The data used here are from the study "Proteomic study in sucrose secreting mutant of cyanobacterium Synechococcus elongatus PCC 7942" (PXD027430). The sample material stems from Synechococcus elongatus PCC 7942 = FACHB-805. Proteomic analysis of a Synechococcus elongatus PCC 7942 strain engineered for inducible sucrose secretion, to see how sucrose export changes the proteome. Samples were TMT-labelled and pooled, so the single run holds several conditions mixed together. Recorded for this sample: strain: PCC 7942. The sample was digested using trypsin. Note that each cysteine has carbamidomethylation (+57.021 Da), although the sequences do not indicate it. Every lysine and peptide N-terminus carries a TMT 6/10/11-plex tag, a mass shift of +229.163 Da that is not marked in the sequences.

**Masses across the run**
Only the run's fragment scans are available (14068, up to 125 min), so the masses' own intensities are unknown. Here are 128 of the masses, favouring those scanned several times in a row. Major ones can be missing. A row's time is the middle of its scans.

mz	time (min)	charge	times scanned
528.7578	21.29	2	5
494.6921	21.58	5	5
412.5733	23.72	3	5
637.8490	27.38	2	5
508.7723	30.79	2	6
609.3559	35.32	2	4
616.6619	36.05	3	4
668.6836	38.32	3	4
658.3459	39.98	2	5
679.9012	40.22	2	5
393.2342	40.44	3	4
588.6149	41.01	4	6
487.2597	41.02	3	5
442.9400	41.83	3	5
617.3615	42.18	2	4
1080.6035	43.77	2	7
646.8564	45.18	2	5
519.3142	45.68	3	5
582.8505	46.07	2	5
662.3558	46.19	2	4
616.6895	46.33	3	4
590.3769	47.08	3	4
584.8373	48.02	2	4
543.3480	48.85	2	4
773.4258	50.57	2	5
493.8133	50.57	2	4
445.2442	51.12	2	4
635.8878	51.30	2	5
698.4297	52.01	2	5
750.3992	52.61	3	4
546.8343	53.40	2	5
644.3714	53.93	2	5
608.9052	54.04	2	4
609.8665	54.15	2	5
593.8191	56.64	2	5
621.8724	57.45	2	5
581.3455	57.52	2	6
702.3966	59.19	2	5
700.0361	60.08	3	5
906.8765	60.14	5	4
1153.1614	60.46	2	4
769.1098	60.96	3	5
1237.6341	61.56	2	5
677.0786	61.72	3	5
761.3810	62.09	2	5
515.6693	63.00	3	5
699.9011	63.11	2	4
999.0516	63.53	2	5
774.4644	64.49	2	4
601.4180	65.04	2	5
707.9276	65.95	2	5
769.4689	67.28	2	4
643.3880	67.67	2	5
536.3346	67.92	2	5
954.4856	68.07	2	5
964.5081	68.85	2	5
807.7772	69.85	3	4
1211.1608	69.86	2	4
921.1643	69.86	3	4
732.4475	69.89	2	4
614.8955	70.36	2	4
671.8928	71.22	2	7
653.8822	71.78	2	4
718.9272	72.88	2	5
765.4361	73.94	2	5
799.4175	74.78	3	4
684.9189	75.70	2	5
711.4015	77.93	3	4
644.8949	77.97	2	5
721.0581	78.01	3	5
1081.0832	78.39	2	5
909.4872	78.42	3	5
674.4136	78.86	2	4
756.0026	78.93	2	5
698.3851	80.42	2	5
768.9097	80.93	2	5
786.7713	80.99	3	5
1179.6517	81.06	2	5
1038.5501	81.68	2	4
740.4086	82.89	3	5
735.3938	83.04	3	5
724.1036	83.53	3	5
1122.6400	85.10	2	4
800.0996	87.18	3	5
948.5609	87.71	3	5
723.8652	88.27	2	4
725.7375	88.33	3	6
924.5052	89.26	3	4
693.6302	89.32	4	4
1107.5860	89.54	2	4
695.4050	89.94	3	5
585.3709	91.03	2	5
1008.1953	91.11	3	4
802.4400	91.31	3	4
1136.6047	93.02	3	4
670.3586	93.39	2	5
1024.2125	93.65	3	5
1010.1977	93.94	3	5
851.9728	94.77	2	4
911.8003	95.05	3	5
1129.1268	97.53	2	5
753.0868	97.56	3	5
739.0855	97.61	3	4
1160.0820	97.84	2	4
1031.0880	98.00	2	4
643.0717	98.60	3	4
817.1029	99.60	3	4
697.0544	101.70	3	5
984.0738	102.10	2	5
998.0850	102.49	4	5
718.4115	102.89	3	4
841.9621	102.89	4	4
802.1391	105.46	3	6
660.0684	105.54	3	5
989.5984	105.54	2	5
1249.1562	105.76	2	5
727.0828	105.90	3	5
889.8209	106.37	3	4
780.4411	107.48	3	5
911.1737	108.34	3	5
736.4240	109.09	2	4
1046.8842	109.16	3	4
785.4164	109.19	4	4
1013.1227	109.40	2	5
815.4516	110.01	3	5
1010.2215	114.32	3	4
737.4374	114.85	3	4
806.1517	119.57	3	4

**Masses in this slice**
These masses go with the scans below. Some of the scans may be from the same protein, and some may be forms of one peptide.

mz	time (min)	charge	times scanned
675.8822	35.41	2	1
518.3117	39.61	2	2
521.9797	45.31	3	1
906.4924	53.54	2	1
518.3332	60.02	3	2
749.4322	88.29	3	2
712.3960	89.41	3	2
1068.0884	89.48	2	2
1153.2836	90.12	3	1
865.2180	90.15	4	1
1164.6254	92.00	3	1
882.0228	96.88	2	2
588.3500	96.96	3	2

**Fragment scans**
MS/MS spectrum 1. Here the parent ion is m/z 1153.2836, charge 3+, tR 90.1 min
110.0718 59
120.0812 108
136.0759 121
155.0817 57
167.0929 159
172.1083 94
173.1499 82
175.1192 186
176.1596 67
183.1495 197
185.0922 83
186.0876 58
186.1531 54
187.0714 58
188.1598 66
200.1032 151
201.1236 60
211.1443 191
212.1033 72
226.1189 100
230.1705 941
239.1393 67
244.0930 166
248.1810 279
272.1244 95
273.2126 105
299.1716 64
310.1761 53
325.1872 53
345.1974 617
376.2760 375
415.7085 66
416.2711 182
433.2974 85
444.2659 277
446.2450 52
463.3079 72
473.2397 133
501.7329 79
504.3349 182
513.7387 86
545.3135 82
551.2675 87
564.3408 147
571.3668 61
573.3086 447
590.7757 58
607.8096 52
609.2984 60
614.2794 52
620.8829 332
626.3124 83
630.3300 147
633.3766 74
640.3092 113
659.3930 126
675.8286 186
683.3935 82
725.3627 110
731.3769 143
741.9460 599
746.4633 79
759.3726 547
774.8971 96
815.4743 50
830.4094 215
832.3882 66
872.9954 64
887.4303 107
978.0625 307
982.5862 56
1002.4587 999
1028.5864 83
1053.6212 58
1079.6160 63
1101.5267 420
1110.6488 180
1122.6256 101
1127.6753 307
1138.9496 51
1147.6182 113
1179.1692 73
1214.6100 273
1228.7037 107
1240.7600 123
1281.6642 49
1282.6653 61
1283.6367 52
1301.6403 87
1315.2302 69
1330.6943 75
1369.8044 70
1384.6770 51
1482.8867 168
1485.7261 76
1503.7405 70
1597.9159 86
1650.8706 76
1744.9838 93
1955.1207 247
Leading candidate: DVEGEAGDVLSTTPIFDLELPQRLEQK (very high, 99%)
Source protein: ATP-dependent zinc metalloprotease FtsH (ftsH, Q31NM5)
Fragment ions: 120.0812 -> imm. F; 183.1495 -> int. PI-CO; 187.0714 -> int. EG; 201.1236 -> int. LS; 211.1443 -> int. PI; 226.1189 -> int. PQ; 230.1705 -> intact tag; 244.0930 -> int. AGD; 272.1244 -> int. GDV; 345.1974 -> b_1; 376.2760 -> y_1; 416.2711 -> a_2; 444.2659 -> b_2; 473.2397 -> int. PIFD; 504.3349 -> y_2; 545.3135 -> a_3; 564.3408 -> y_7++; 573.3086 -> b_3; 620.8829 -> y_8++; 630.3300 -> b_4; 633.3766 -> y_3; 731.3769 -> a_5; 741.9460 -> y_10++; 746.4633 -> y_4; 759.3726 -> b_5; 830.4094 -> b_6; 872.9954 -> y_12++; 887.4303 -> b_7; 978.0625 -> y_14++; 1002.4587 -> b_8; 1028.5864 -> y_15++; 1101.5267 -> b_9; 1110.6488 -> y_7-NH3; 1122.6256 -> y_17++; 1127.6753 -> y_7; 1147.6182 -> parent-NH3+++; 1179.1692 -> y_18++; 1214.6100 -> b_10; 1228.7037 -> y_19++; 1240.7600 -> y_8; 1283.6367 -> b_11-H2O; 1301.6403 -> b_11; 1369.8044 -> y_9; 1384.6770 -> b_12-H2O; 1482.8867 -> y_10; 1485.7261 -> b_13-H2O; 1503.7405 -> b_13; 1597.9159 -> y_11; 1744.9838 -> y_12; 1955.1207 -> y_14

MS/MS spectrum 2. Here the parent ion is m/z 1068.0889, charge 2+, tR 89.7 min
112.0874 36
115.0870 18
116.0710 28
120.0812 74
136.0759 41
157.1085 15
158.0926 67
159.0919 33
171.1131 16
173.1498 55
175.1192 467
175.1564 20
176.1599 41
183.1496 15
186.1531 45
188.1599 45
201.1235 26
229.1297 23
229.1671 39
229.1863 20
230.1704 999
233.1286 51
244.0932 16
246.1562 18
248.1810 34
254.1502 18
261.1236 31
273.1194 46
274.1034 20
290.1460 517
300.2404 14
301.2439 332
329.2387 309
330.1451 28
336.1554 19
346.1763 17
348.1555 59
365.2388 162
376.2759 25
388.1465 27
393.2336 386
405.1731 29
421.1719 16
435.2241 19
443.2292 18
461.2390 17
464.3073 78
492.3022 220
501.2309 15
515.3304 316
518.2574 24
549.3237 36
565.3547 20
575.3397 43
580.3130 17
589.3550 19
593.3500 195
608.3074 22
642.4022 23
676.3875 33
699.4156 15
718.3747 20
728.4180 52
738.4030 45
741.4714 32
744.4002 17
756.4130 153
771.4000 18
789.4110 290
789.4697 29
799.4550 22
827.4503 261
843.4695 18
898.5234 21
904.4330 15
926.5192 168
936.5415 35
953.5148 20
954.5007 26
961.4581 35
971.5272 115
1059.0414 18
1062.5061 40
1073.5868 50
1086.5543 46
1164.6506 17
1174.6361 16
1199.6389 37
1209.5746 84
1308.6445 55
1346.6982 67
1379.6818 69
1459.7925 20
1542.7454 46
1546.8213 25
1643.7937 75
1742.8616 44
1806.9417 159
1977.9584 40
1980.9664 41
Leading candidate: VPYSLFIDQVNDGLVAR (very high, 98%)
Source protein: ATP-dependent zinc metalloprotease FtsH (ftsH, Q31NM5)
Fragment ions: 112.0874 -> imm. R-NH3; 120.0812 -> imm. F; 136.0759 -> imm. Y; 157.1085 -> y_1-H2O; 158.0926 -> y_1-NH3; 175.1192 -> y_1; 229.1297 -> y_2-NH3; 230.1704 -> intact tag; 246.1562 -> y_2; 301.2439 -> a_1; 329.2387 -> b_1; 330.1451 -> int. PYS-H2O; 348.1555 -> int. PYS; 461.2390 -> int. PYSL; 515.3304 -> y_5; 589.3550 -> b_3; 608.3074 -> int. PYSLF; 676.3875 -> b_4; 744.4002 -> y_7; 789.4697 -> b_5; 843.4695 -> y_8; 936.5415 -> b_6; 953.5148 -> y_9-H2O; 954.5007 -> y_9-NH3; 971.5272 -> y_9; 1086.5543 -> y_10; 1164.6506 -> b_8; 1199.6389 -> y_11; 1346.6982 -> y_12; 1459.7925 -> y_13; 1546.8213 -> y_14; 1806.9417 -> y_16
Likely co-fragmented peptide: YVTYAVFTGDASILDDR [z=2] - 290.1460 -> y_2; 405.1731 -> y_3; 492.3022 -> b_2; 518.2574 -> y_4; 593.3500 -> b_3; 718.3747 -> y_6; 756.4130 -> b_4; 789.4110 -> y_7; 827.4503 -> b_5; 904.4330 -> y_8; 926.5192 -> b_6; 961.4581 -> y_9; 1062.5061 -> y_10; 1073.5868 -> b_7; 1174.6361 -> b_8; 1209.5746 -> y_11; 1308.6445 -> y_12; 1379.6818 -> y_13; 1542.7454 -> y_14; 1643.7937 -> y_15; 1742.8616 -> y_16

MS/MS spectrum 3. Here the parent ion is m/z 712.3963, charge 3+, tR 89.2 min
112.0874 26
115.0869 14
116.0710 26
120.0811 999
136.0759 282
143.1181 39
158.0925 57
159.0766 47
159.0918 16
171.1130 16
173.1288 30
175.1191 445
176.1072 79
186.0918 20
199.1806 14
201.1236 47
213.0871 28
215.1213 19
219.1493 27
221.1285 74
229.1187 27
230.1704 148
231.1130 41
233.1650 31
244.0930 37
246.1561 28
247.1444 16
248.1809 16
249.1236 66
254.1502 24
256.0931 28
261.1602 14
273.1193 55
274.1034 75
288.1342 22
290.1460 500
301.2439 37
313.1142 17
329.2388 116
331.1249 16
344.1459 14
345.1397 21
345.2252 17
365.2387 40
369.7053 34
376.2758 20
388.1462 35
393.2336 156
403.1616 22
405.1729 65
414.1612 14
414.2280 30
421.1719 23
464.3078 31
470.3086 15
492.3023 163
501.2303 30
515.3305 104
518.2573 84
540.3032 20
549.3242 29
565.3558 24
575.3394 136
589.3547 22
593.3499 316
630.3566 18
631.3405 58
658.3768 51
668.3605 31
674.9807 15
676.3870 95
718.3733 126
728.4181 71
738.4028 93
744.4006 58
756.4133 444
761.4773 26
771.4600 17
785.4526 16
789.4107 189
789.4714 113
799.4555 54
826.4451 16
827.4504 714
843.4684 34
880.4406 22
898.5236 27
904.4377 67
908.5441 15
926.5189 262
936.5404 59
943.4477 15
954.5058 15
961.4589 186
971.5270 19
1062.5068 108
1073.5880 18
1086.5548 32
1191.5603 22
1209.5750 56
The same neutral mass as scan 2, at another charge and at about the same time. Recurring here: that scan's b_6, y_1, y_2, y_5, y_7, y_8, y_9 and y_10.
Leading candidate: VPYSLFIDQVNDGLVAR (very high, 98%)
Source protein: ATP-dependent zinc metalloprotease FtsH (ftsH, Q31NM5)
Fragment ions: 112.0874 -> imm. R-NH3; 120.0811 -> imm. F; 136.0759 -> imm. Y; 158.0925 -> y_1-NH3; 175.1191 -> y_1; 230.1704 -> intact tag; 246.1561 -> y_2; 301.2439 -> a_1; 329.2388 -> b_1; 345.2252 -> y_3; 515.3305 -> y_5; 589.3547 -> b_3; 630.3566 -> y_6; 658.3768 -> b_4-H2O; 676.3870 -> b_4; 744.4006 -> y_7; 761.4773 -> a_5; 771.4600 -> b_5-H2O; 789.4714 -> b_5; 826.4451 -> y_8-NH3; 843.4684 -> y_8; 908.5441 -> a_6; 936.5404 -> b_6; 954.5058 -> y_9-NH3; 971.5270 -> y_9; 1086.5548 -> y_10
Likely co-fragmented peptide: YVTYAVFTGDASILDDR [z=3] - 290.1460 -> y_2; 405.1729 -> y_3; 492.3023 -> b_2; 518.2573 -> y_4; 593.3499 -> b_3; 631.3405 -> y_5; 718.3733 -> y_6; 756.4133 -> b_4; 789.4107 -> y_7; 827.4504 -> b_5; 904.4377 -> y_8; 926.5189 -> b_6; 961.4589 -> y_9; 1062.5068 -> y_10; 1073.5880 -> b_7; 1209.5750 -> y_11

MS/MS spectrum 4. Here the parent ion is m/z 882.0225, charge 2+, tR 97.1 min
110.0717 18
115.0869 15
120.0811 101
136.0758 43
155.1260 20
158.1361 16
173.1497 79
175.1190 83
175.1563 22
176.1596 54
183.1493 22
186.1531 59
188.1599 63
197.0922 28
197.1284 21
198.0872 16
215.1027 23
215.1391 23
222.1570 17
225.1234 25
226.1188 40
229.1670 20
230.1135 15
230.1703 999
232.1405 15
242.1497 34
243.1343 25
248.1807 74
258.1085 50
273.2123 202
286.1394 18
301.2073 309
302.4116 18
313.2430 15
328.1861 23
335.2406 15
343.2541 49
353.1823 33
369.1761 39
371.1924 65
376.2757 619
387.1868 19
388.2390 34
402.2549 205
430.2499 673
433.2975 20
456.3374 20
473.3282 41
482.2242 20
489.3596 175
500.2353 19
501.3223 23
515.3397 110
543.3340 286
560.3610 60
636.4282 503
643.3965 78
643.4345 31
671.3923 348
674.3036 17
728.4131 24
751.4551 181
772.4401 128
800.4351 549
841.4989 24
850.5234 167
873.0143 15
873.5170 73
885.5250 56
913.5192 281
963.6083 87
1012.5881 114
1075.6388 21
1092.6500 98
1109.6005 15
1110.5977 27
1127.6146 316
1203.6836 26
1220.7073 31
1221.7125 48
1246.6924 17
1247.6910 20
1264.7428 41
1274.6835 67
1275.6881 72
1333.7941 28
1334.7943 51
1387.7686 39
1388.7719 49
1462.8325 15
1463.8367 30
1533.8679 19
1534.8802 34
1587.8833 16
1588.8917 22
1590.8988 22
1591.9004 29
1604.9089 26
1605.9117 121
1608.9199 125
Leading candidate: AELQEIVDFLK (very high, 99%)
Source protein: ATP-dependent zinc metalloprotease FtsH (ftsH, Q31NM5)
Fragment ions: 120.0811 -> imm. F; 215.1027 -> int. VD; 215.1391 -> int. EL-CO; 225.1234 -> int. EL-H2O; 230.1135 -> int. QE-CO; 230.1703 -> intact tag; 242.1497 -> int. LQ; 243.1343 -> int. EL; 258.1085 -> int. QE; 273.2123 -> a_1; 301.2073 -> b_1; 328.1861 -> int. IVD; 353.1823 -> int. ELQ-H2O; 371.1924 -> int. ELQ; 376.2757 -> y_1; 402.2549 -> a_2; 430.2499 -> b_2; 489.3596 -> y_2; 500.2353 -> int. ELQE; 515.3397 -> a_3; 543.3340 -> b_3; 636.4282 -> y_3; 643.3965 -> a_4; 671.3923 -> b_4; 751.4551 -> y_4; 772.4401 -> a_5; 800.4351 -> b_5; 850.5234 -> y_5; 873.0143 -> parent-H2O++; 885.5250 -> a_6; 913.5192 -> b_6; 963.6083 -> y_6; 1012.5881 -> b_7; 1092.6500 -> y_7; 1109.6005 -> b_8-H2O; 1110.5977 -> b_8-NH3; 1127.6146 -> b_8; 1203.6836 -> y_8-NH3; 1220.7073 -> y_8; 1246.6924 -> a_9; 1247.6910 -> a_9 13C; 1274.6835 -> b_9; 1275.6881 -> b_9 13C; 1333.7941 -> y_9; 1387.7686 -> b_10; 1388.7719 -> b_10 13C; 1462.8325 -> y_10

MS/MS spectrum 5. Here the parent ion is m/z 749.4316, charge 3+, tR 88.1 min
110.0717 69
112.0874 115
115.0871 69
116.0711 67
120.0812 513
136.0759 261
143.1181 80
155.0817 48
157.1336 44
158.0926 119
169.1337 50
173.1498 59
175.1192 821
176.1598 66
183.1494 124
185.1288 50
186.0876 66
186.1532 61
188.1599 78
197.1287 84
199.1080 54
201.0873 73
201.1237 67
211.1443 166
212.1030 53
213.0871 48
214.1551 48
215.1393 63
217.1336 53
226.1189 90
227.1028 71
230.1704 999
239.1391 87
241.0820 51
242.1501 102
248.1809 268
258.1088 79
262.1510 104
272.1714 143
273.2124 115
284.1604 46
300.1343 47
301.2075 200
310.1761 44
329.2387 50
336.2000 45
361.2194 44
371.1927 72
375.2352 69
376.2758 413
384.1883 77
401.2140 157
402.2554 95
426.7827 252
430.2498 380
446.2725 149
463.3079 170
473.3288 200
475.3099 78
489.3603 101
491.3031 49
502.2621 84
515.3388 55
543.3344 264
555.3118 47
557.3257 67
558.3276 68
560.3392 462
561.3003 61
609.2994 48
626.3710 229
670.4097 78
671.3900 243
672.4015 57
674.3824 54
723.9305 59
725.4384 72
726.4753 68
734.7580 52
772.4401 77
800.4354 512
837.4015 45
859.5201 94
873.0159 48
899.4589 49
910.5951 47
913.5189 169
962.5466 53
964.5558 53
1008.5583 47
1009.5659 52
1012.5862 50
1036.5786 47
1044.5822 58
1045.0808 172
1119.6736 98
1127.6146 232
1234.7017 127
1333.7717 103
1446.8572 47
Against scan 4, this peptide measures about 483.24 Da heavier. The peaks in common include scan 4's b_1, b_2, b_3, b_4, b_5, b_6, b_7 and b_8. Shifted by that mass: that scan's y_1 to 859.5201 (y_5 here), y_3 to 1119.6736 (y_7 here), y_4 to 1234.7017 (y_8 here), y_5 to 1333.7717 (y_9 here), y_6 to 1446.8572 (y_10 here).
Leading candidate: AELQEIVDFLKTPER (very high, 99%)
Source protein: ATP-dependent zinc metalloprotease FtsH (ftsH, Q31NM5)
Fragment ions: 112.0874 -> imm. R-NH3; 120.0812 -> imm. F; 158.0926 -> y_1-NH3; 175.1192 -> y_1; 199.1080 -> int. TP; 214.1551 -> int. LQ-CO; 227.1028 -> int. PE; 230.1704 -> intact tag; 242.1501 -> int. LQ; 258.1088 -> int. QE; 273.2124 -> a_1; 301.2075 -> b_1; 371.1927 -> int. ELQ; 384.1883 -> y_3-NH3; 401.2140 -> y_3; 402.2554 -> a_2; 430.2498 -> b_2; 502.2621 -> y_4; 515.3388 -> a_3; 543.3344 -> b_3; 560.3392 -> y_7++; 671.3900 -> b_4; 723.9305 -> y_10++; 772.4401 -> a_5; 800.4354 -> b_5; 859.5201 -> y_5; 873.0159 -> b_11++; 913.5189 -> b_6; 1012.5862 -> b_7; 1036.5786 -> b_14++; 1119.6736 -> y_7; 1127.6146 -> b_8; 1234.7017 -> y_8; 1333.7717 -> y_9; 1446.8572 -> y_10

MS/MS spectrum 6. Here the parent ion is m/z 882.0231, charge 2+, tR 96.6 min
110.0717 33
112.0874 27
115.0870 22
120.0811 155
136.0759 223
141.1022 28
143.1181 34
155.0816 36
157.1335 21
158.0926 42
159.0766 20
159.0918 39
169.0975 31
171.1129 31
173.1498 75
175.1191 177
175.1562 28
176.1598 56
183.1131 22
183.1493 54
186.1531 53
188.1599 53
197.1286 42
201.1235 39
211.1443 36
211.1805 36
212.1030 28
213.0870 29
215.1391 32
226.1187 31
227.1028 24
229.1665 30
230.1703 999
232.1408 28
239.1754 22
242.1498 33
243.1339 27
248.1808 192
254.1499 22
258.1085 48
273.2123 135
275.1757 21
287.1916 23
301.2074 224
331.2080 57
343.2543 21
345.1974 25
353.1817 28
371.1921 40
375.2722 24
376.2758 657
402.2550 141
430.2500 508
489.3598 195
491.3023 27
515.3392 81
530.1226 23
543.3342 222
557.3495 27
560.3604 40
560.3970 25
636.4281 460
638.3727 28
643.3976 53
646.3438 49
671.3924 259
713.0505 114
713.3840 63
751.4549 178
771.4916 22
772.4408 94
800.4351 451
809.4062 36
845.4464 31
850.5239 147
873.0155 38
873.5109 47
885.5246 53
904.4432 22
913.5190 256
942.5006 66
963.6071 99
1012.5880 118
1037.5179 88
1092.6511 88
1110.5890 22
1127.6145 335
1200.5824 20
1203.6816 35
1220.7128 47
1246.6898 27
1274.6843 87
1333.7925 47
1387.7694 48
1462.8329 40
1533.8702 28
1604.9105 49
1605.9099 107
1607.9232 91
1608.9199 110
Same precursor as scan 4. The peaks in common include scan 4's y_3, y_4, y_5, y_6, y_7, y_8, y_9 and y_10.
Leading candidate: AELQEIVDFLK (very high, 99%)
Source protein: ATP-dependent zinc metalloprotease FtsH (ftsH, Q31NM5)
Fragment ions: 120.0811 -> imm. F; 215.1391 -> int. EL-CO; 230.1703 -> intact tag; 242.1498 -> int. LQ; 243.1339 -> int. EL; 258.1085 -> int. QE; 273.2123 -> a_1; 301.2074 -> b_1; 353.1817 -> int. ELQ-H2O; 371.1921 -> int. ELQ; 376.2758 -> y_1; 402.2550 -> a_2; 430.2500 -> b_2; 489.3598 -> y_2; 515.3392 -> a_3; 543.3342 -> b_3; 636.4281 -> y_3; 643.3976 -> a_4; 671.3924 -> b_4; 751.4549 -> y_4; 772.4408 -> a_5; 800.4351 -> b_5; 850.5239 -> y_5; 873.0155 -> parent-H2O++; 873.5109 -> parent-NH3++; 885.5246 -> a_6; 913.5190 -> b_6; 963.6071 -> y_6; 1012.5880 -> b_7; 1092.6511 -> y_7; 1110.5890 -> b_8-NH3; 1127.6145 -> b_8; 1203.6816 -> y_8-NH3; 1220.7128 -> y_8; 1246.6898 -> a_9; 1274.6843 -> b_9; 1333.7925 -> y_9; 1387.7694 -> b_10; 1462.8329 -> y_10

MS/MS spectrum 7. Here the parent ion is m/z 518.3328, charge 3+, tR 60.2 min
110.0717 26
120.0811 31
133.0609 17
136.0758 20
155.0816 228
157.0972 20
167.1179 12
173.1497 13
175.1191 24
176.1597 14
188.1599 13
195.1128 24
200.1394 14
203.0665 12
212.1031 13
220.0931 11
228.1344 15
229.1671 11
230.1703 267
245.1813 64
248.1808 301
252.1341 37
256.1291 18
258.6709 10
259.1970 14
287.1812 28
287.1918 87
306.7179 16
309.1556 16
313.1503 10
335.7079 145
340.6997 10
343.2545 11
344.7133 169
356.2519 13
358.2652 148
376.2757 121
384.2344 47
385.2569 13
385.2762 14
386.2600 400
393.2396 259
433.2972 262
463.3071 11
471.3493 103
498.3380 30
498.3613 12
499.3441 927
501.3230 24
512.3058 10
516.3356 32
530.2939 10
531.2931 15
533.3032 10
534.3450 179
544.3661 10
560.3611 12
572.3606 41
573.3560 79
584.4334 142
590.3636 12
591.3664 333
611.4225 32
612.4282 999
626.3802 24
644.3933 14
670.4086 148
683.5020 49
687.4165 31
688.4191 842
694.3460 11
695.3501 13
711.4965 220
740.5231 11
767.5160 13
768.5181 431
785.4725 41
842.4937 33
Leading candidate: GVLLVGPPGTGK (very high, 99%)
Source protein: ATP-dependent zinc metalloprotease FtsH (ftsH, Q31NM5)
Fragment ions: 155.0816 -> int. GP; 157.0972 -> int. VG; 167.1179 -> int. PP-CO; 195.1128 -> int. PP; 230.1703 -> intact tag; 252.1341 -> int. GPP; 256.1291 -> int. PGT; 258.6709 -> y_3-H2O++; 259.1970 -> a_1; 287.1812 -> y_4-H2O++; 287.1918 -> b_1; 309.1556 -> int. GPPG; 313.1503 -> int. PGTG; 335.7079 -> y_5-H2O++; 344.7133 -> y_5++; 358.2652 -> a_2; 376.2757 -> y_1; 384.2344 -> y_6-H2O++; 386.2600 -> b_2; 393.2396 -> y_6++; 433.2972 -> y_2; 471.3493 -> a_3; 499.3441 -> b_3; 516.3356 -> y_3-H2O; 534.3450 -> y_3; 573.3560 -> y_4-H2O; 584.4334 -> a_4; 591.3664 -> y_4; 612.4282 -> b_4; 670.4086 -> y_5-H2O; 683.5020 -> a_5; 688.4191 -> y_5; 711.4965 -> b_5; 740.5231 -> a_6; 768.5181 -> b_6; 785.4725 -> y_6; 842.4937 -> y_7

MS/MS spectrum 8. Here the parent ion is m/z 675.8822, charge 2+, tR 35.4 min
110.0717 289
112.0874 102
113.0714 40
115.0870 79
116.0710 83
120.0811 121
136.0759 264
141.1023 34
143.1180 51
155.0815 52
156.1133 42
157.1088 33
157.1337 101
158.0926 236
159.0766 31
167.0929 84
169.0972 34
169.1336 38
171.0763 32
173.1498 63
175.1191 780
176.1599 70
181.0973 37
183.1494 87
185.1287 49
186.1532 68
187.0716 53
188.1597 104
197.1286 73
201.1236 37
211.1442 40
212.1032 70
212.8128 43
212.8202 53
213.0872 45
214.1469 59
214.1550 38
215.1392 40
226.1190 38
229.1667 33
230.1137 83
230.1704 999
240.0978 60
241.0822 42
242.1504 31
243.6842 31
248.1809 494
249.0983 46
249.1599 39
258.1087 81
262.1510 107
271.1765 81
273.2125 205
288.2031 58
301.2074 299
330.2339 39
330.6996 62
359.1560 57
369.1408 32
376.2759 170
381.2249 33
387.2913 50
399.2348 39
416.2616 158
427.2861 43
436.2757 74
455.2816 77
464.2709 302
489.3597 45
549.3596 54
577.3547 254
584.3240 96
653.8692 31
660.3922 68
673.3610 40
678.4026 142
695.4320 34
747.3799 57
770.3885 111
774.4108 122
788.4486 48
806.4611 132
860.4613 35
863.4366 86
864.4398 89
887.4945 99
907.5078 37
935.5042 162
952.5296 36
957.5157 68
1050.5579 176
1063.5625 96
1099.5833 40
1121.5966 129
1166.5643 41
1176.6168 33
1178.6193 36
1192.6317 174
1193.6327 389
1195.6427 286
Leading candidate: AYITQEQIR (very high, 99%)
Source protein: ATP-dependent zinc metalloprotease FtsH (ftsH, Q31NM5)
Fragment ions: 112.0874 -> imm. R-NH3; 136.0759 -> imm. Y; 157.1088 -> y_1-H2O; 158.0926 -> y_1-NH3; 175.1191 -> y_1; 230.1704 -> intact tag; 271.1765 -> y_2-NH3; 273.2125 -> a_1; 288.2031 -> y_2; 301.2074 -> b_1; 359.1560 -> int. TQE; 399.2348 -> y_3-NH3; 416.2616 -> y_3; 436.2757 -> a_2; 464.2709 -> b_2; 549.3596 -> a_3; 577.3547 -> b_3; 660.3922 -> b_4-H2O; 673.3610 -> y_5; 678.4026 -> b_4; 774.4108 -> y_6; 788.4486 -> b_5-H2O; 806.4611 -> b_5; 887.4945 -> y_7; 907.5078 -> a_6; 935.5042 -> b_6; 1050.5579 -> y_8; 1063.5625 -> b_7

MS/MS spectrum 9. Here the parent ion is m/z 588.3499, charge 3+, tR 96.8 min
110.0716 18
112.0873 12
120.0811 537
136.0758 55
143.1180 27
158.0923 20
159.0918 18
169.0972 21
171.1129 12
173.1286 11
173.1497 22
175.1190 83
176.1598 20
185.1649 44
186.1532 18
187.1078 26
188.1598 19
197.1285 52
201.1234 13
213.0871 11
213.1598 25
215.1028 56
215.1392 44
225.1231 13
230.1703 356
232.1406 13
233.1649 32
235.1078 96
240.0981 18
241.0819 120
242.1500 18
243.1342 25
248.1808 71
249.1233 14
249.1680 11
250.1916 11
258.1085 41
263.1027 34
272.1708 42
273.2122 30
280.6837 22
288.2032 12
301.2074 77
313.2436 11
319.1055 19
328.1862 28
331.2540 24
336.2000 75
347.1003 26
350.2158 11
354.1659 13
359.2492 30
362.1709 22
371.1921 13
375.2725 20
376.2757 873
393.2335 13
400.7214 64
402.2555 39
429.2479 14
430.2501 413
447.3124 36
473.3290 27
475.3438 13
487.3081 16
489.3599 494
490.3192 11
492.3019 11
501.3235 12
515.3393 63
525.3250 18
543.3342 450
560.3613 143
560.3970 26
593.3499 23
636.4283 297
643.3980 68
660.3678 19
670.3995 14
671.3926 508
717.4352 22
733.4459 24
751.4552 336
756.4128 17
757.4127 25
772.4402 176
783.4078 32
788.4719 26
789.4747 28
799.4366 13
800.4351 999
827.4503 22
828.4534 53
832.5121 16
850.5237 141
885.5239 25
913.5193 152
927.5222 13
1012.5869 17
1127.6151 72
The same neutral mass as scan 4, in a different charge state and at about the same time. The peaks in common include that scan's b_6, b_7, b_8, y_1, y_2, y_3, y_4 and y_5.
Leading candidate: AELQEIVDFLK (very high, 99%)
Source protein: ATP-dependent zinc metalloprotease FtsH (ftsH, Q31NM5)
Fragment ions: 120.0811 -> imm. F; 185.1649 -> int. IV-CO; 187.1078 -> int. VD-CO; 213.1598 -> int. IV; 215.1028 -> int. VD; 215.1392 -> int. EL-CO; 225.1231 -> int. EL-H2O; 230.1703 -> intact tag; 235.1078 -> int. DF-CO; 240.0981 -> int. QE-H2O; 242.1500 -> int. LQ; 243.1342 -> int. EL; 258.1085 -> int. QE; 263.1027 -> int. DF; 273.2122 -> a_1; 301.2074 -> b_1; 328.1862 -> int. IVD; 359.2492 -> y_1-NH3; 362.1709 -> int. VDF; 371.1921 -> int. ELQ; 376.2757 -> y_1; 402.2555 -> a_2; 430.2501 -> b_2; 489.3599 -> y_2; 515.3393 -> a_3; 525.3250 -> b_3-H2O; 543.3342 -> b_3; 636.4283 -> y_3; 643.3980 -> a_4; 671.3926 -> b_4; 733.4459 -> y_4-H2O; 751.4552 -> y_4; 772.4402 -> a_5; 783.4078 -> b_5-NH3; 800.4351 -> b_5; 832.5121 -> y_5-H2O; 850.5237 -> y_5; 885.5239 -> a_6; 913.5193 -> b_6; 1012.5869 -> b_7; 1127.6151 -> b_8

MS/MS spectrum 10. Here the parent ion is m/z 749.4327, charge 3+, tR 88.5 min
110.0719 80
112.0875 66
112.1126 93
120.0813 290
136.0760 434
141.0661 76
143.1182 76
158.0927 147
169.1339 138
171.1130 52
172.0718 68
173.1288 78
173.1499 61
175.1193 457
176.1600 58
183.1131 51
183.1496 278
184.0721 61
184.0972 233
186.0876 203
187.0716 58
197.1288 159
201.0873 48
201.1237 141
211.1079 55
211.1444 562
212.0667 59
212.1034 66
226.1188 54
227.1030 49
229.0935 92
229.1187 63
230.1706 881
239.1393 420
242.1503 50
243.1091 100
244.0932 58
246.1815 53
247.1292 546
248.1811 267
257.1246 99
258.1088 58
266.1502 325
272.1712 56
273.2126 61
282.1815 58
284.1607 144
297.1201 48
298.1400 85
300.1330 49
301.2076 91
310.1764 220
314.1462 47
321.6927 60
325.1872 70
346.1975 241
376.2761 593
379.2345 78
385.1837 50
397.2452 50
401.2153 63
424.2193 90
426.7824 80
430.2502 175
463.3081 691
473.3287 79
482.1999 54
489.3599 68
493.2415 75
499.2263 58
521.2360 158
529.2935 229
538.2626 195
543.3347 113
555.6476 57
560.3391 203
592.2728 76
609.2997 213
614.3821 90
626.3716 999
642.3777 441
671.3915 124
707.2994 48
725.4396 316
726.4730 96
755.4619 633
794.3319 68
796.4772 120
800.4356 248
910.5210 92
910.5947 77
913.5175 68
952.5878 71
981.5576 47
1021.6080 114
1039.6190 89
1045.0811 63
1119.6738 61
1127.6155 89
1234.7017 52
The same precursor as scan 5 and at about the same time. The peaks in common include that scan's b_5, b_6, b_8, y_1, y_3, y_7, y_7++ and y_8.
Leading candidate: AELQEIVDFLKTPER (high, 90%)
Source protein: ATP-dependent zinc metalloprotease FtsH (ftsH, Q31NM5)
Fragment ions: 112.0875 -> imm. R-NH3; 120.0813 -> imm. F; 158.0927 -> y_1-NH3; 175.1193 -> y_1; 230.1706 -> intact tag; 273.2126 -> a_1; 301.2076 -> b_1; 401.2153 -> y_3; 430.2502 -> b_2; 543.3347 -> b_3; 560.3391 -> y_7++; 671.3915 -> b_4; 800.4356 -> b_5; 913.5175 -> b_6; 1119.6738 -> y_7; 1127.6155 -> b_8; 1234.7017 -> y_8

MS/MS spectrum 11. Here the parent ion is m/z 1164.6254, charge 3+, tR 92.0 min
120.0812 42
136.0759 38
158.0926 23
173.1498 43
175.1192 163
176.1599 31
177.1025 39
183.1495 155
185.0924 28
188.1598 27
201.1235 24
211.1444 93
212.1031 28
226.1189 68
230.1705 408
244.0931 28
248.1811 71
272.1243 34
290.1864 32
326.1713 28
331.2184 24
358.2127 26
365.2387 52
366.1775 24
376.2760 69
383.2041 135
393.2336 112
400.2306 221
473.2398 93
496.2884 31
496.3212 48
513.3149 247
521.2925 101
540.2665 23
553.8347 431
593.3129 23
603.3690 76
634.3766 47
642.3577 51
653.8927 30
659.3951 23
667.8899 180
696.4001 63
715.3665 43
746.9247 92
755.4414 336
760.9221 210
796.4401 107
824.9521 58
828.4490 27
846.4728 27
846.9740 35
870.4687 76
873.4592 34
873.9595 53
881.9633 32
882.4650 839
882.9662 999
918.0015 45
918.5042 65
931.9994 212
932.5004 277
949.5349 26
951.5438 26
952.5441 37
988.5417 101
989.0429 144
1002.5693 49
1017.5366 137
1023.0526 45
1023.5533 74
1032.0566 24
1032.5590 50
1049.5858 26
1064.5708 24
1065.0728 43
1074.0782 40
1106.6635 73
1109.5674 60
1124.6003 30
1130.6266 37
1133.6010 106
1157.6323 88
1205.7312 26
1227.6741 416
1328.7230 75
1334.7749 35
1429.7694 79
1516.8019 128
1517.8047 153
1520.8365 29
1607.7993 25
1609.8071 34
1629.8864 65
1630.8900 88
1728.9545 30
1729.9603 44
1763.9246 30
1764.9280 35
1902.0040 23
Leading candidate: YQLKDVEGEAGDVLSTTPIFDLELPQR (very high, 99%)
Source protein: ATP-dependent zinc metalloprotease FtsH (ftsH, Q31NM5)
Fragment ions: 120.0812 -> imm. F; 136.0759 -> imm. Y; 158.0926 -> y_1-NH3; 175.1192 -> y_1; 183.1495 -> int. PI-CO; 201.1235 -> int. LS; 211.1444 -> int. PI; 226.1189 -> int. PQ; 230.1705 -> intact tag; 244.0931 -> int. AGD; 272.1243 -> int. GDV; 358.2127 -> int. PIF; 365.2387 -> a_1; 383.2041 -> y_3-NH3; 393.2336 -> b_1; 400.2306 -> y_3; 473.2398 -> int. PIFD; 496.2884 -> y_4-NH3; 496.3212 -> b_4++; 513.3149 -> y_4; 521.2925 -> b_2; 553.8347 -> b_5++; 603.3690 -> b_6++; 634.3766 -> b_3; 642.3577 -> y_5; 667.8899 -> b_7++; 696.4001 -> b_8++; 715.3665 -> int. PIFDLE; 755.4414 -> y_6; 760.9221 -> b_9++; 796.4401 -> b_10++; 824.9521 -> b_11++; 870.4687 -> y_7; 873.4592 -> b_12-H2O++; 873.9595 -> b_12-NH3++; 882.4650 -> b_12++; 882.9662 -> b_12++ 13C; 931.9994 -> b_13++; 932.5004 -> b_13++ 13C; 988.5417 -> b_14++; 989.0429 -> b_14++ 13C; 1017.5366 -> y_8; 1023.0526 -> b_15-H2O++; 1023.5533 -> b_15-NH3++; 1032.0566 -> b_15++; 1032.5590 -> b_15++ 13C; 1106.6635 -> b_5; 1124.6003 -> b_17-NH3++; 1130.6266 -> y_9; 1205.7312 -> b_6; 1227.6741 -> y_10; 1328.7230 -> y_11; 1334.7749 -> b_7; 1429.7694 -> y_12; 1516.8019 -> y_13; 1517.8047 -> y_13 13C; 1520.8365 -> b_9; 1629.8864 -> y_14; 1630.8900 -> b_11-H2O; 1728.9545 -> y_15; 1729.9603 -> y_15 13C; 1763.9246 -> b_12; 1764.9280 -> b_12 13C

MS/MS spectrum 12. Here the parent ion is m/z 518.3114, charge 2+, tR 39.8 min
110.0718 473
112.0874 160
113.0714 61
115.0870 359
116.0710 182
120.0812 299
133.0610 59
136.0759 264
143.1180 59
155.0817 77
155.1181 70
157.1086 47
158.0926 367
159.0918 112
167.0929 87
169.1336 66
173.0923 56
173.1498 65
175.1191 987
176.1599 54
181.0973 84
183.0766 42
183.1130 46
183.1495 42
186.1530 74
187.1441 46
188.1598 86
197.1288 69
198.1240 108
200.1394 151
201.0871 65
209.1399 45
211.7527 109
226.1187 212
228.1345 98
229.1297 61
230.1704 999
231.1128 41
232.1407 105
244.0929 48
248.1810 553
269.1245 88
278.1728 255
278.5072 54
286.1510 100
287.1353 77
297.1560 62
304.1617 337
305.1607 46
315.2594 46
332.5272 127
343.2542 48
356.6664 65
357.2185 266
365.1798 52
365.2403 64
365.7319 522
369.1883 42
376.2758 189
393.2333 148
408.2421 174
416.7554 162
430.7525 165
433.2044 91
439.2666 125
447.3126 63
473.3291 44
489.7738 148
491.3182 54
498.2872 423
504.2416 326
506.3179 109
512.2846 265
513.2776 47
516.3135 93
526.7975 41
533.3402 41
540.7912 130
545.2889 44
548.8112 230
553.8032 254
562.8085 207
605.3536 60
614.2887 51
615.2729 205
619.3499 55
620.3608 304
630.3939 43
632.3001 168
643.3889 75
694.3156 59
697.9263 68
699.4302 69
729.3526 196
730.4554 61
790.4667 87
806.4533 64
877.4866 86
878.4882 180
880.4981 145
Leading candidate: YLNIGAR (high, 95%)
Source protein: ATP-dependent zinc metalloprotease FtsH (ftsH, Q31NM5)
Fragment ions: 112.0874 -> imm. R-NH3; 136.0759 -> imm. Y; 157.1086 -> y_1-H2O; 158.0926 -> y_1-NH3; 175.1191 -> y_1; 229.1297 -> y_2-NH3; 230.1704 -> intact tag; 286.1510 -> y_3-NH3; 365.2403 -> a_1; 393.2333 -> b_1; 506.3179 -> b_2; 513.2776 -> y_5-NH3; 620.3608 -> b_3; 643.3889 -> y_6; 790.4667 -> b_5

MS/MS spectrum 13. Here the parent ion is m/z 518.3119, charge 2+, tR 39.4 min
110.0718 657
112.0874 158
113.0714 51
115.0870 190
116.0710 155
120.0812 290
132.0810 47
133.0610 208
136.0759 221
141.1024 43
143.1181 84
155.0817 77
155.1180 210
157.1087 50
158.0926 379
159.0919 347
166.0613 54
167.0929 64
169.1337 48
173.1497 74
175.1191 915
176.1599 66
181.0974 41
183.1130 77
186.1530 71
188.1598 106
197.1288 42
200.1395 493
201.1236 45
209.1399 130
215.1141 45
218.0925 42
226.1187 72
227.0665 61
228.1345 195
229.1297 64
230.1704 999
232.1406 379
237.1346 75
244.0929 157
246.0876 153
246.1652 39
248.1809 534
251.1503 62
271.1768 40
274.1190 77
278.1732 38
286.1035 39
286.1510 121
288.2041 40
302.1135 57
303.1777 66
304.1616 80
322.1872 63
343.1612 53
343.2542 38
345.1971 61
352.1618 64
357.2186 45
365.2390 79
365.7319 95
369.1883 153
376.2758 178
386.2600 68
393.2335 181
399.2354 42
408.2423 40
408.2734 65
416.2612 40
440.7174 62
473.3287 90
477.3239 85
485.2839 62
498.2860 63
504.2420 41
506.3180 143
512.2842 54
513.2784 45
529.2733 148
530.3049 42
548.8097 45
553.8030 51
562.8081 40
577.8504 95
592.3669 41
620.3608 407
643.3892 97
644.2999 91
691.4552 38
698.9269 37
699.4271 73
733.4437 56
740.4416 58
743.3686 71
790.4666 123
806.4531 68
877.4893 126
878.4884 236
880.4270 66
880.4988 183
The same precursor as scan 12 and at about the same time. Recurring here: scan 12's b_1, b_2, b_3, b_5, y_1 and y_6.
Leading candidate: YLNIGAR (very high, 99%)
Source protein: ATP-dependent zinc metalloprotease FtsH (ftsH, Q31NM5)
Fragment ions: 112.0874 -> imm. R-NH3; 136.0759 -> imm. Y; 157.1087 -> y_1-H2O; 158.0926 -> y_1-NH3; 175.1191 -> y_1; 229.1297 -> y_2-NH3; 230.1704 -> intact tag; 286.1510 -> y_3-NH3; 303.1777 -> y_3; 365.2390 -> a_1; 393.2335 -> b_1; 399.2354 -> y_4-NH3; 416.2612 -> y_4; 506.3180 -> b_2; 513.2784 -> y_5-NH3; 530.3049 -> y_5; 592.3669 -> a_3; 620.3608 -> b_3; 643.3892 -> y_6; 733.4437 -> b_4; 790.4666 -> b_5

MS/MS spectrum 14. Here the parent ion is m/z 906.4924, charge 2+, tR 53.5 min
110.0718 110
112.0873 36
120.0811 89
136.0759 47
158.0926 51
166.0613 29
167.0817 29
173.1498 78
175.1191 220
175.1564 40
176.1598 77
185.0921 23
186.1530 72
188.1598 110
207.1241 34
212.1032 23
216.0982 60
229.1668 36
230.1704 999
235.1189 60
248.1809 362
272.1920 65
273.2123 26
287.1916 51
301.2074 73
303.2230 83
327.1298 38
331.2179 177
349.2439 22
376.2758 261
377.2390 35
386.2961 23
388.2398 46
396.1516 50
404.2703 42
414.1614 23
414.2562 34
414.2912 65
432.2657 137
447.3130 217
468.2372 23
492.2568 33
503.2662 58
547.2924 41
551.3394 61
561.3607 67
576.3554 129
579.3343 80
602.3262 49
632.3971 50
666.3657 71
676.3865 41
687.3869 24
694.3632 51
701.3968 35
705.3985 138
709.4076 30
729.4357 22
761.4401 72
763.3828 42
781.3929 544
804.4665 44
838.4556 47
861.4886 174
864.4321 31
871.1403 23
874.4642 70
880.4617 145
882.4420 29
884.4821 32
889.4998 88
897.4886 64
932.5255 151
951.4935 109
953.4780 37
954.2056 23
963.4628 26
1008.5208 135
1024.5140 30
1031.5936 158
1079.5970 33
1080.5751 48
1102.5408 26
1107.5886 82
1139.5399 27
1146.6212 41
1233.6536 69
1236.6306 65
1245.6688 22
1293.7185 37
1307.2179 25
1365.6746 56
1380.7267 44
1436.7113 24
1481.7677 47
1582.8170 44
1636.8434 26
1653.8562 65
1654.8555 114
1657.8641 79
Leading candidate: TTFSDVAGVEEAK (very high, 99%)
Source protein: ATP-dependent zinc metalloprotease FtsH (ftsH, Q31NM5)
Fragment ions: 120.0811 -> imm. F; 230.1704 -> intact tag; 303.2230 -> a_1; 331.2179 -> b_1; 376.2758 -> y_1; 404.2703 -> a_2; 414.2562 -> b_2-H2O; 432.2657 -> b_2; 447.3130 -> y_2; 551.3394 -> a_3; 576.3554 -> y_3; 579.3343 -> b_3; 666.3657 -> b_4; 687.3869 -> y_4-H2O; 705.3985 -> y_4; 763.3828 -> b_5-H2O; 781.3929 -> b_5; 804.4665 -> y_5; 861.4886 -> y_6; 880.4617 -> b_6; 897.4886 -> parent-H2O++; 932.5255 -> y_7; 951.4935 -> b_7; 1008.5208 -> b_8; 1031.5936 -> y_8; 1079.5970 -> a_9; 1107.5886 -> b_9; 1146.6212 -> y_9; 1233.6536 -> y_10; 1236.6306 -> b_10; 1365.6746 -> b_11; 1380.7267 -> y_11; 1436.7113 -> b_12; 1481.7677 -> y_12
Likely co-fragmented peptide: SETFSTAADGQTNVEIHVLQGER [z=3] - 175.1191 -> y_1; 547.2924 -> b_3; 602.3262 -> y_5; 694.3632 -> b_4; 701.3968 -> y_6; 838.4556 -> y_7; 882.4420 -> b_6; 953.4780 -> b_7; 1024.5140 -> b_8; 1080.5751 -> y_9; 1139.5399 -> b_9

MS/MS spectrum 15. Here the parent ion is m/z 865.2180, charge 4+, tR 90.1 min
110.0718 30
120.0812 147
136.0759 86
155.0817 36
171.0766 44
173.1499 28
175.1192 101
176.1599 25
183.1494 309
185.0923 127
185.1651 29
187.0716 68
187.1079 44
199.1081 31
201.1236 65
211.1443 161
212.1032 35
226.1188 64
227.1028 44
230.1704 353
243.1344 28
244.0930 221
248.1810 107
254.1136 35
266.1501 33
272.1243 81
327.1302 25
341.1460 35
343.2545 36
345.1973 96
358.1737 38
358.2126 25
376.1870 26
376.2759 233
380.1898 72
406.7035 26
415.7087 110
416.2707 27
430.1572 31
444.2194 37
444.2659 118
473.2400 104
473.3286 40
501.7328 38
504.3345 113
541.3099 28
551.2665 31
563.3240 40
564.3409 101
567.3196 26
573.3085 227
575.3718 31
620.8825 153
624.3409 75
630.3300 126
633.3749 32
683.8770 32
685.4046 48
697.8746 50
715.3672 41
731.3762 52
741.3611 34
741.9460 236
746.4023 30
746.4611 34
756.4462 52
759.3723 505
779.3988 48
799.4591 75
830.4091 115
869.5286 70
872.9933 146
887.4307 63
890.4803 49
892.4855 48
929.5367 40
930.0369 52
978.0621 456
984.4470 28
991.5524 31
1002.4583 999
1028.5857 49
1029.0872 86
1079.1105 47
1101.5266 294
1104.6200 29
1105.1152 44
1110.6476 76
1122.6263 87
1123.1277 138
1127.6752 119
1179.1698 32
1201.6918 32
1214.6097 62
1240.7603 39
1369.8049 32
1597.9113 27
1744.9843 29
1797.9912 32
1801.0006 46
The same neutral mass as scan 1, in a different charge state and at about the same time. Recurring here: that scan's y_10++, y_11, y_12, y_12++, y_14++, y_15++, y_17++ and y_18++.
Leading candidate: DVEGEAGDVLSTTPIFDLELPQRLEQK (very high, 99%)
Source protein: ATP-dependent zinc metalloprotease FtsH (ftsH, Q31NM5)
Fragment ions: 120.0812 -> imm. F; 183.1494 -> int. PI-CO; 187.0716 -> int. EG; 199.1081 -> int. TP; 201.1236 -> int. LS; 211.1443 -> int. PI; 226.1188 -> int. PQ; 230.1704 -> intact tag; 243.1344 -> int. LE; 244.0930 -> int. AGD; 272.1243 -> int. GDV; 345.1973 -> b_1; 358.2126 -> int. PIF; 376.1870 -> int. IFD; 376.2759 -> y_1; 416.2707 -> a_2; 444.2659 -> b_2; 473.2400 -> int. PIFD; 504.3345 -> y_2; 564.3409 -> y_7++; 573.3085 -> b_3; 620.8825 -> y_8++; 630.3300 -> b_4; 633.3749 -> y_3; 685.4046 -> y_9++; 715.3672 -> int. PIFDLE; 731.3762 -> a_5; 741.3611 -> b_5-H2O; 741.9460 -> y_10++; 746.4611 -> y_4; 759.3723 -> b_5; 799.4591 -> y_11++; 830.4091 -> b_6; 872.9933 -> y_12++; 887.4307 -> b_7; 929.5367 -> y_13++; 930.0369 -> y_13++ 13C; 978.0621 -> y_14++; 984.4470 -> b_8-H2O; 1002.4583 -> b_8; 1028.5857 -> y_15++; 1029.0872 -> y_15++ 13C; 1079.1105 -> y_16++; 1101.5266 -> b_9; 1110.6476 -> y_7-NH3; 1122.6263 -> y_17++; 1123.1277 -> y_17++ 13C; 1127.6752 -> y_7; 1179.1698 -> y_18++; 1214.6097 -> b_10; 1240.7603 -> y_8; 1369.8049 -> y_9; 1597.9113 -> y_11; 1744.9843 -> y_12
Likely co-fragmented peptide: GAELVGLPENFSFLGEEAQK [z=3] - 575.3718 -> y_3; 756.4462 -> b_6; 869.5286 -> b_7; 890.4803 -> y_6

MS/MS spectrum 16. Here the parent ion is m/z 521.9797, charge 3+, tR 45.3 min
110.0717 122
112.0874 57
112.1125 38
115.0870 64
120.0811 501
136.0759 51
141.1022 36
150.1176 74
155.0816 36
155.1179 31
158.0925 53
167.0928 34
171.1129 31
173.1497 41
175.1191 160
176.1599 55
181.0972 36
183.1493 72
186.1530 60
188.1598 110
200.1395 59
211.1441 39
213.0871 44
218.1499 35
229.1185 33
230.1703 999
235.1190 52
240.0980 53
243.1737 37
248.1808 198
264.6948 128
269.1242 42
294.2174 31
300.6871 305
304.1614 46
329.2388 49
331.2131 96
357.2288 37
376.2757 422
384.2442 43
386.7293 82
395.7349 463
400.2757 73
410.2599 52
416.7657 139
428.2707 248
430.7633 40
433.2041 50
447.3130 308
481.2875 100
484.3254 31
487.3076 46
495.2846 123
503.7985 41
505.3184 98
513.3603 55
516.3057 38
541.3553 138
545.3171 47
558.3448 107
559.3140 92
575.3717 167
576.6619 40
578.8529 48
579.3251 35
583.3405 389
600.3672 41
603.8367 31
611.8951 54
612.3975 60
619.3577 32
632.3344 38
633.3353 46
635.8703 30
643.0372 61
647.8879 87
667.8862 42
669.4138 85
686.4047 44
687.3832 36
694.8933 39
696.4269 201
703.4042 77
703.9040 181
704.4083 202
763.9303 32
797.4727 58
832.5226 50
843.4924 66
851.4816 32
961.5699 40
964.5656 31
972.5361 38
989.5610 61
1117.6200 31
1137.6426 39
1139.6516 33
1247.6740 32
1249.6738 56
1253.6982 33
Leading candidate: VRDLFEQAK (very high, 99%)
Source protein: ATP-dependent zinc metalloprotease FtsH (ftsH, Q31NM5)
Fragment ions: 112.0874 -> imm. R-NH3; 120.0811 -> imm. F; 230.1703 -> intact tag; 243.1737 -> b_2++; 300.6871 -> b_3++; 329.2388 -> b_1; 357.2288 -> b_4++; 376.2757 -> y_1; 430.7633 -> b_5++; 447.3130 -> y_2; 495.2846 -> b_6++; 516.3057 -> parent-NH3+++; 558.3448 -> y_3-NH3; 559.3140 -> b_7++; 575.3717 -> y_3; 583.3405 -> b_3-NH3; 600.3672 -> b_3; 686.4047 -> y_4-H2O; 687.3832 -> y_4-NH3; 696.4269 -> b_4-NH3; 704.4083 -> y_4; 843.4924 -> b_5-NH3; 851.4816 -> y_5; 961.5699 -> a_6; 964.5656 -> y_6; 972.5361 -> b_6-NH3; 989.5610 -> b_6; 1117.6200 -> b_7

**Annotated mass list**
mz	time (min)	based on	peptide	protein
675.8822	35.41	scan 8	AYITQEQIR	ftsH
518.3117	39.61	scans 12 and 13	YLNIGAR	ftsH
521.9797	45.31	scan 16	VRDLFEQAK	ftsH
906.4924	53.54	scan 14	TTFSDVAGVEEAK	ftsH
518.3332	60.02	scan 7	GVLLVGPPGTGK	ftsH
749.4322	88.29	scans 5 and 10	AELQEIVDFLKTPER	ftsH
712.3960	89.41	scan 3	VPYSLFIDQVNDGLVAR	ftsH
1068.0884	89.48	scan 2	VPYSLFIDQVNDGLVAR	ftsH
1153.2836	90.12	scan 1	DVEGEAGDVLSTTPIFDLELPQRLEQK	ftsH
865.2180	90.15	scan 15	DVEGEAGDVLSTTPIFDLELPQRLEQK	ftsH
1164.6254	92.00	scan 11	YQLKDVEGEAGDVLSTTPIFDLELPQR	ftsH
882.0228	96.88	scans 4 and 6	AELQEIVDFLK	ftsH
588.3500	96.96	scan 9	AELQEIVDFLK	ftsH

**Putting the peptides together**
- Scans 1, 2, 3, 4, 5, 6, 7, 8, 9, 10, 11, 12, 13, 14, 15 and 16: 10 peptides of ATP-dependent zinc metalloprotease FtsH (ftsH, Q31NM5). These scans cover residues 44-100, 166-200, 204-215 and 250-258 of its 623 residues.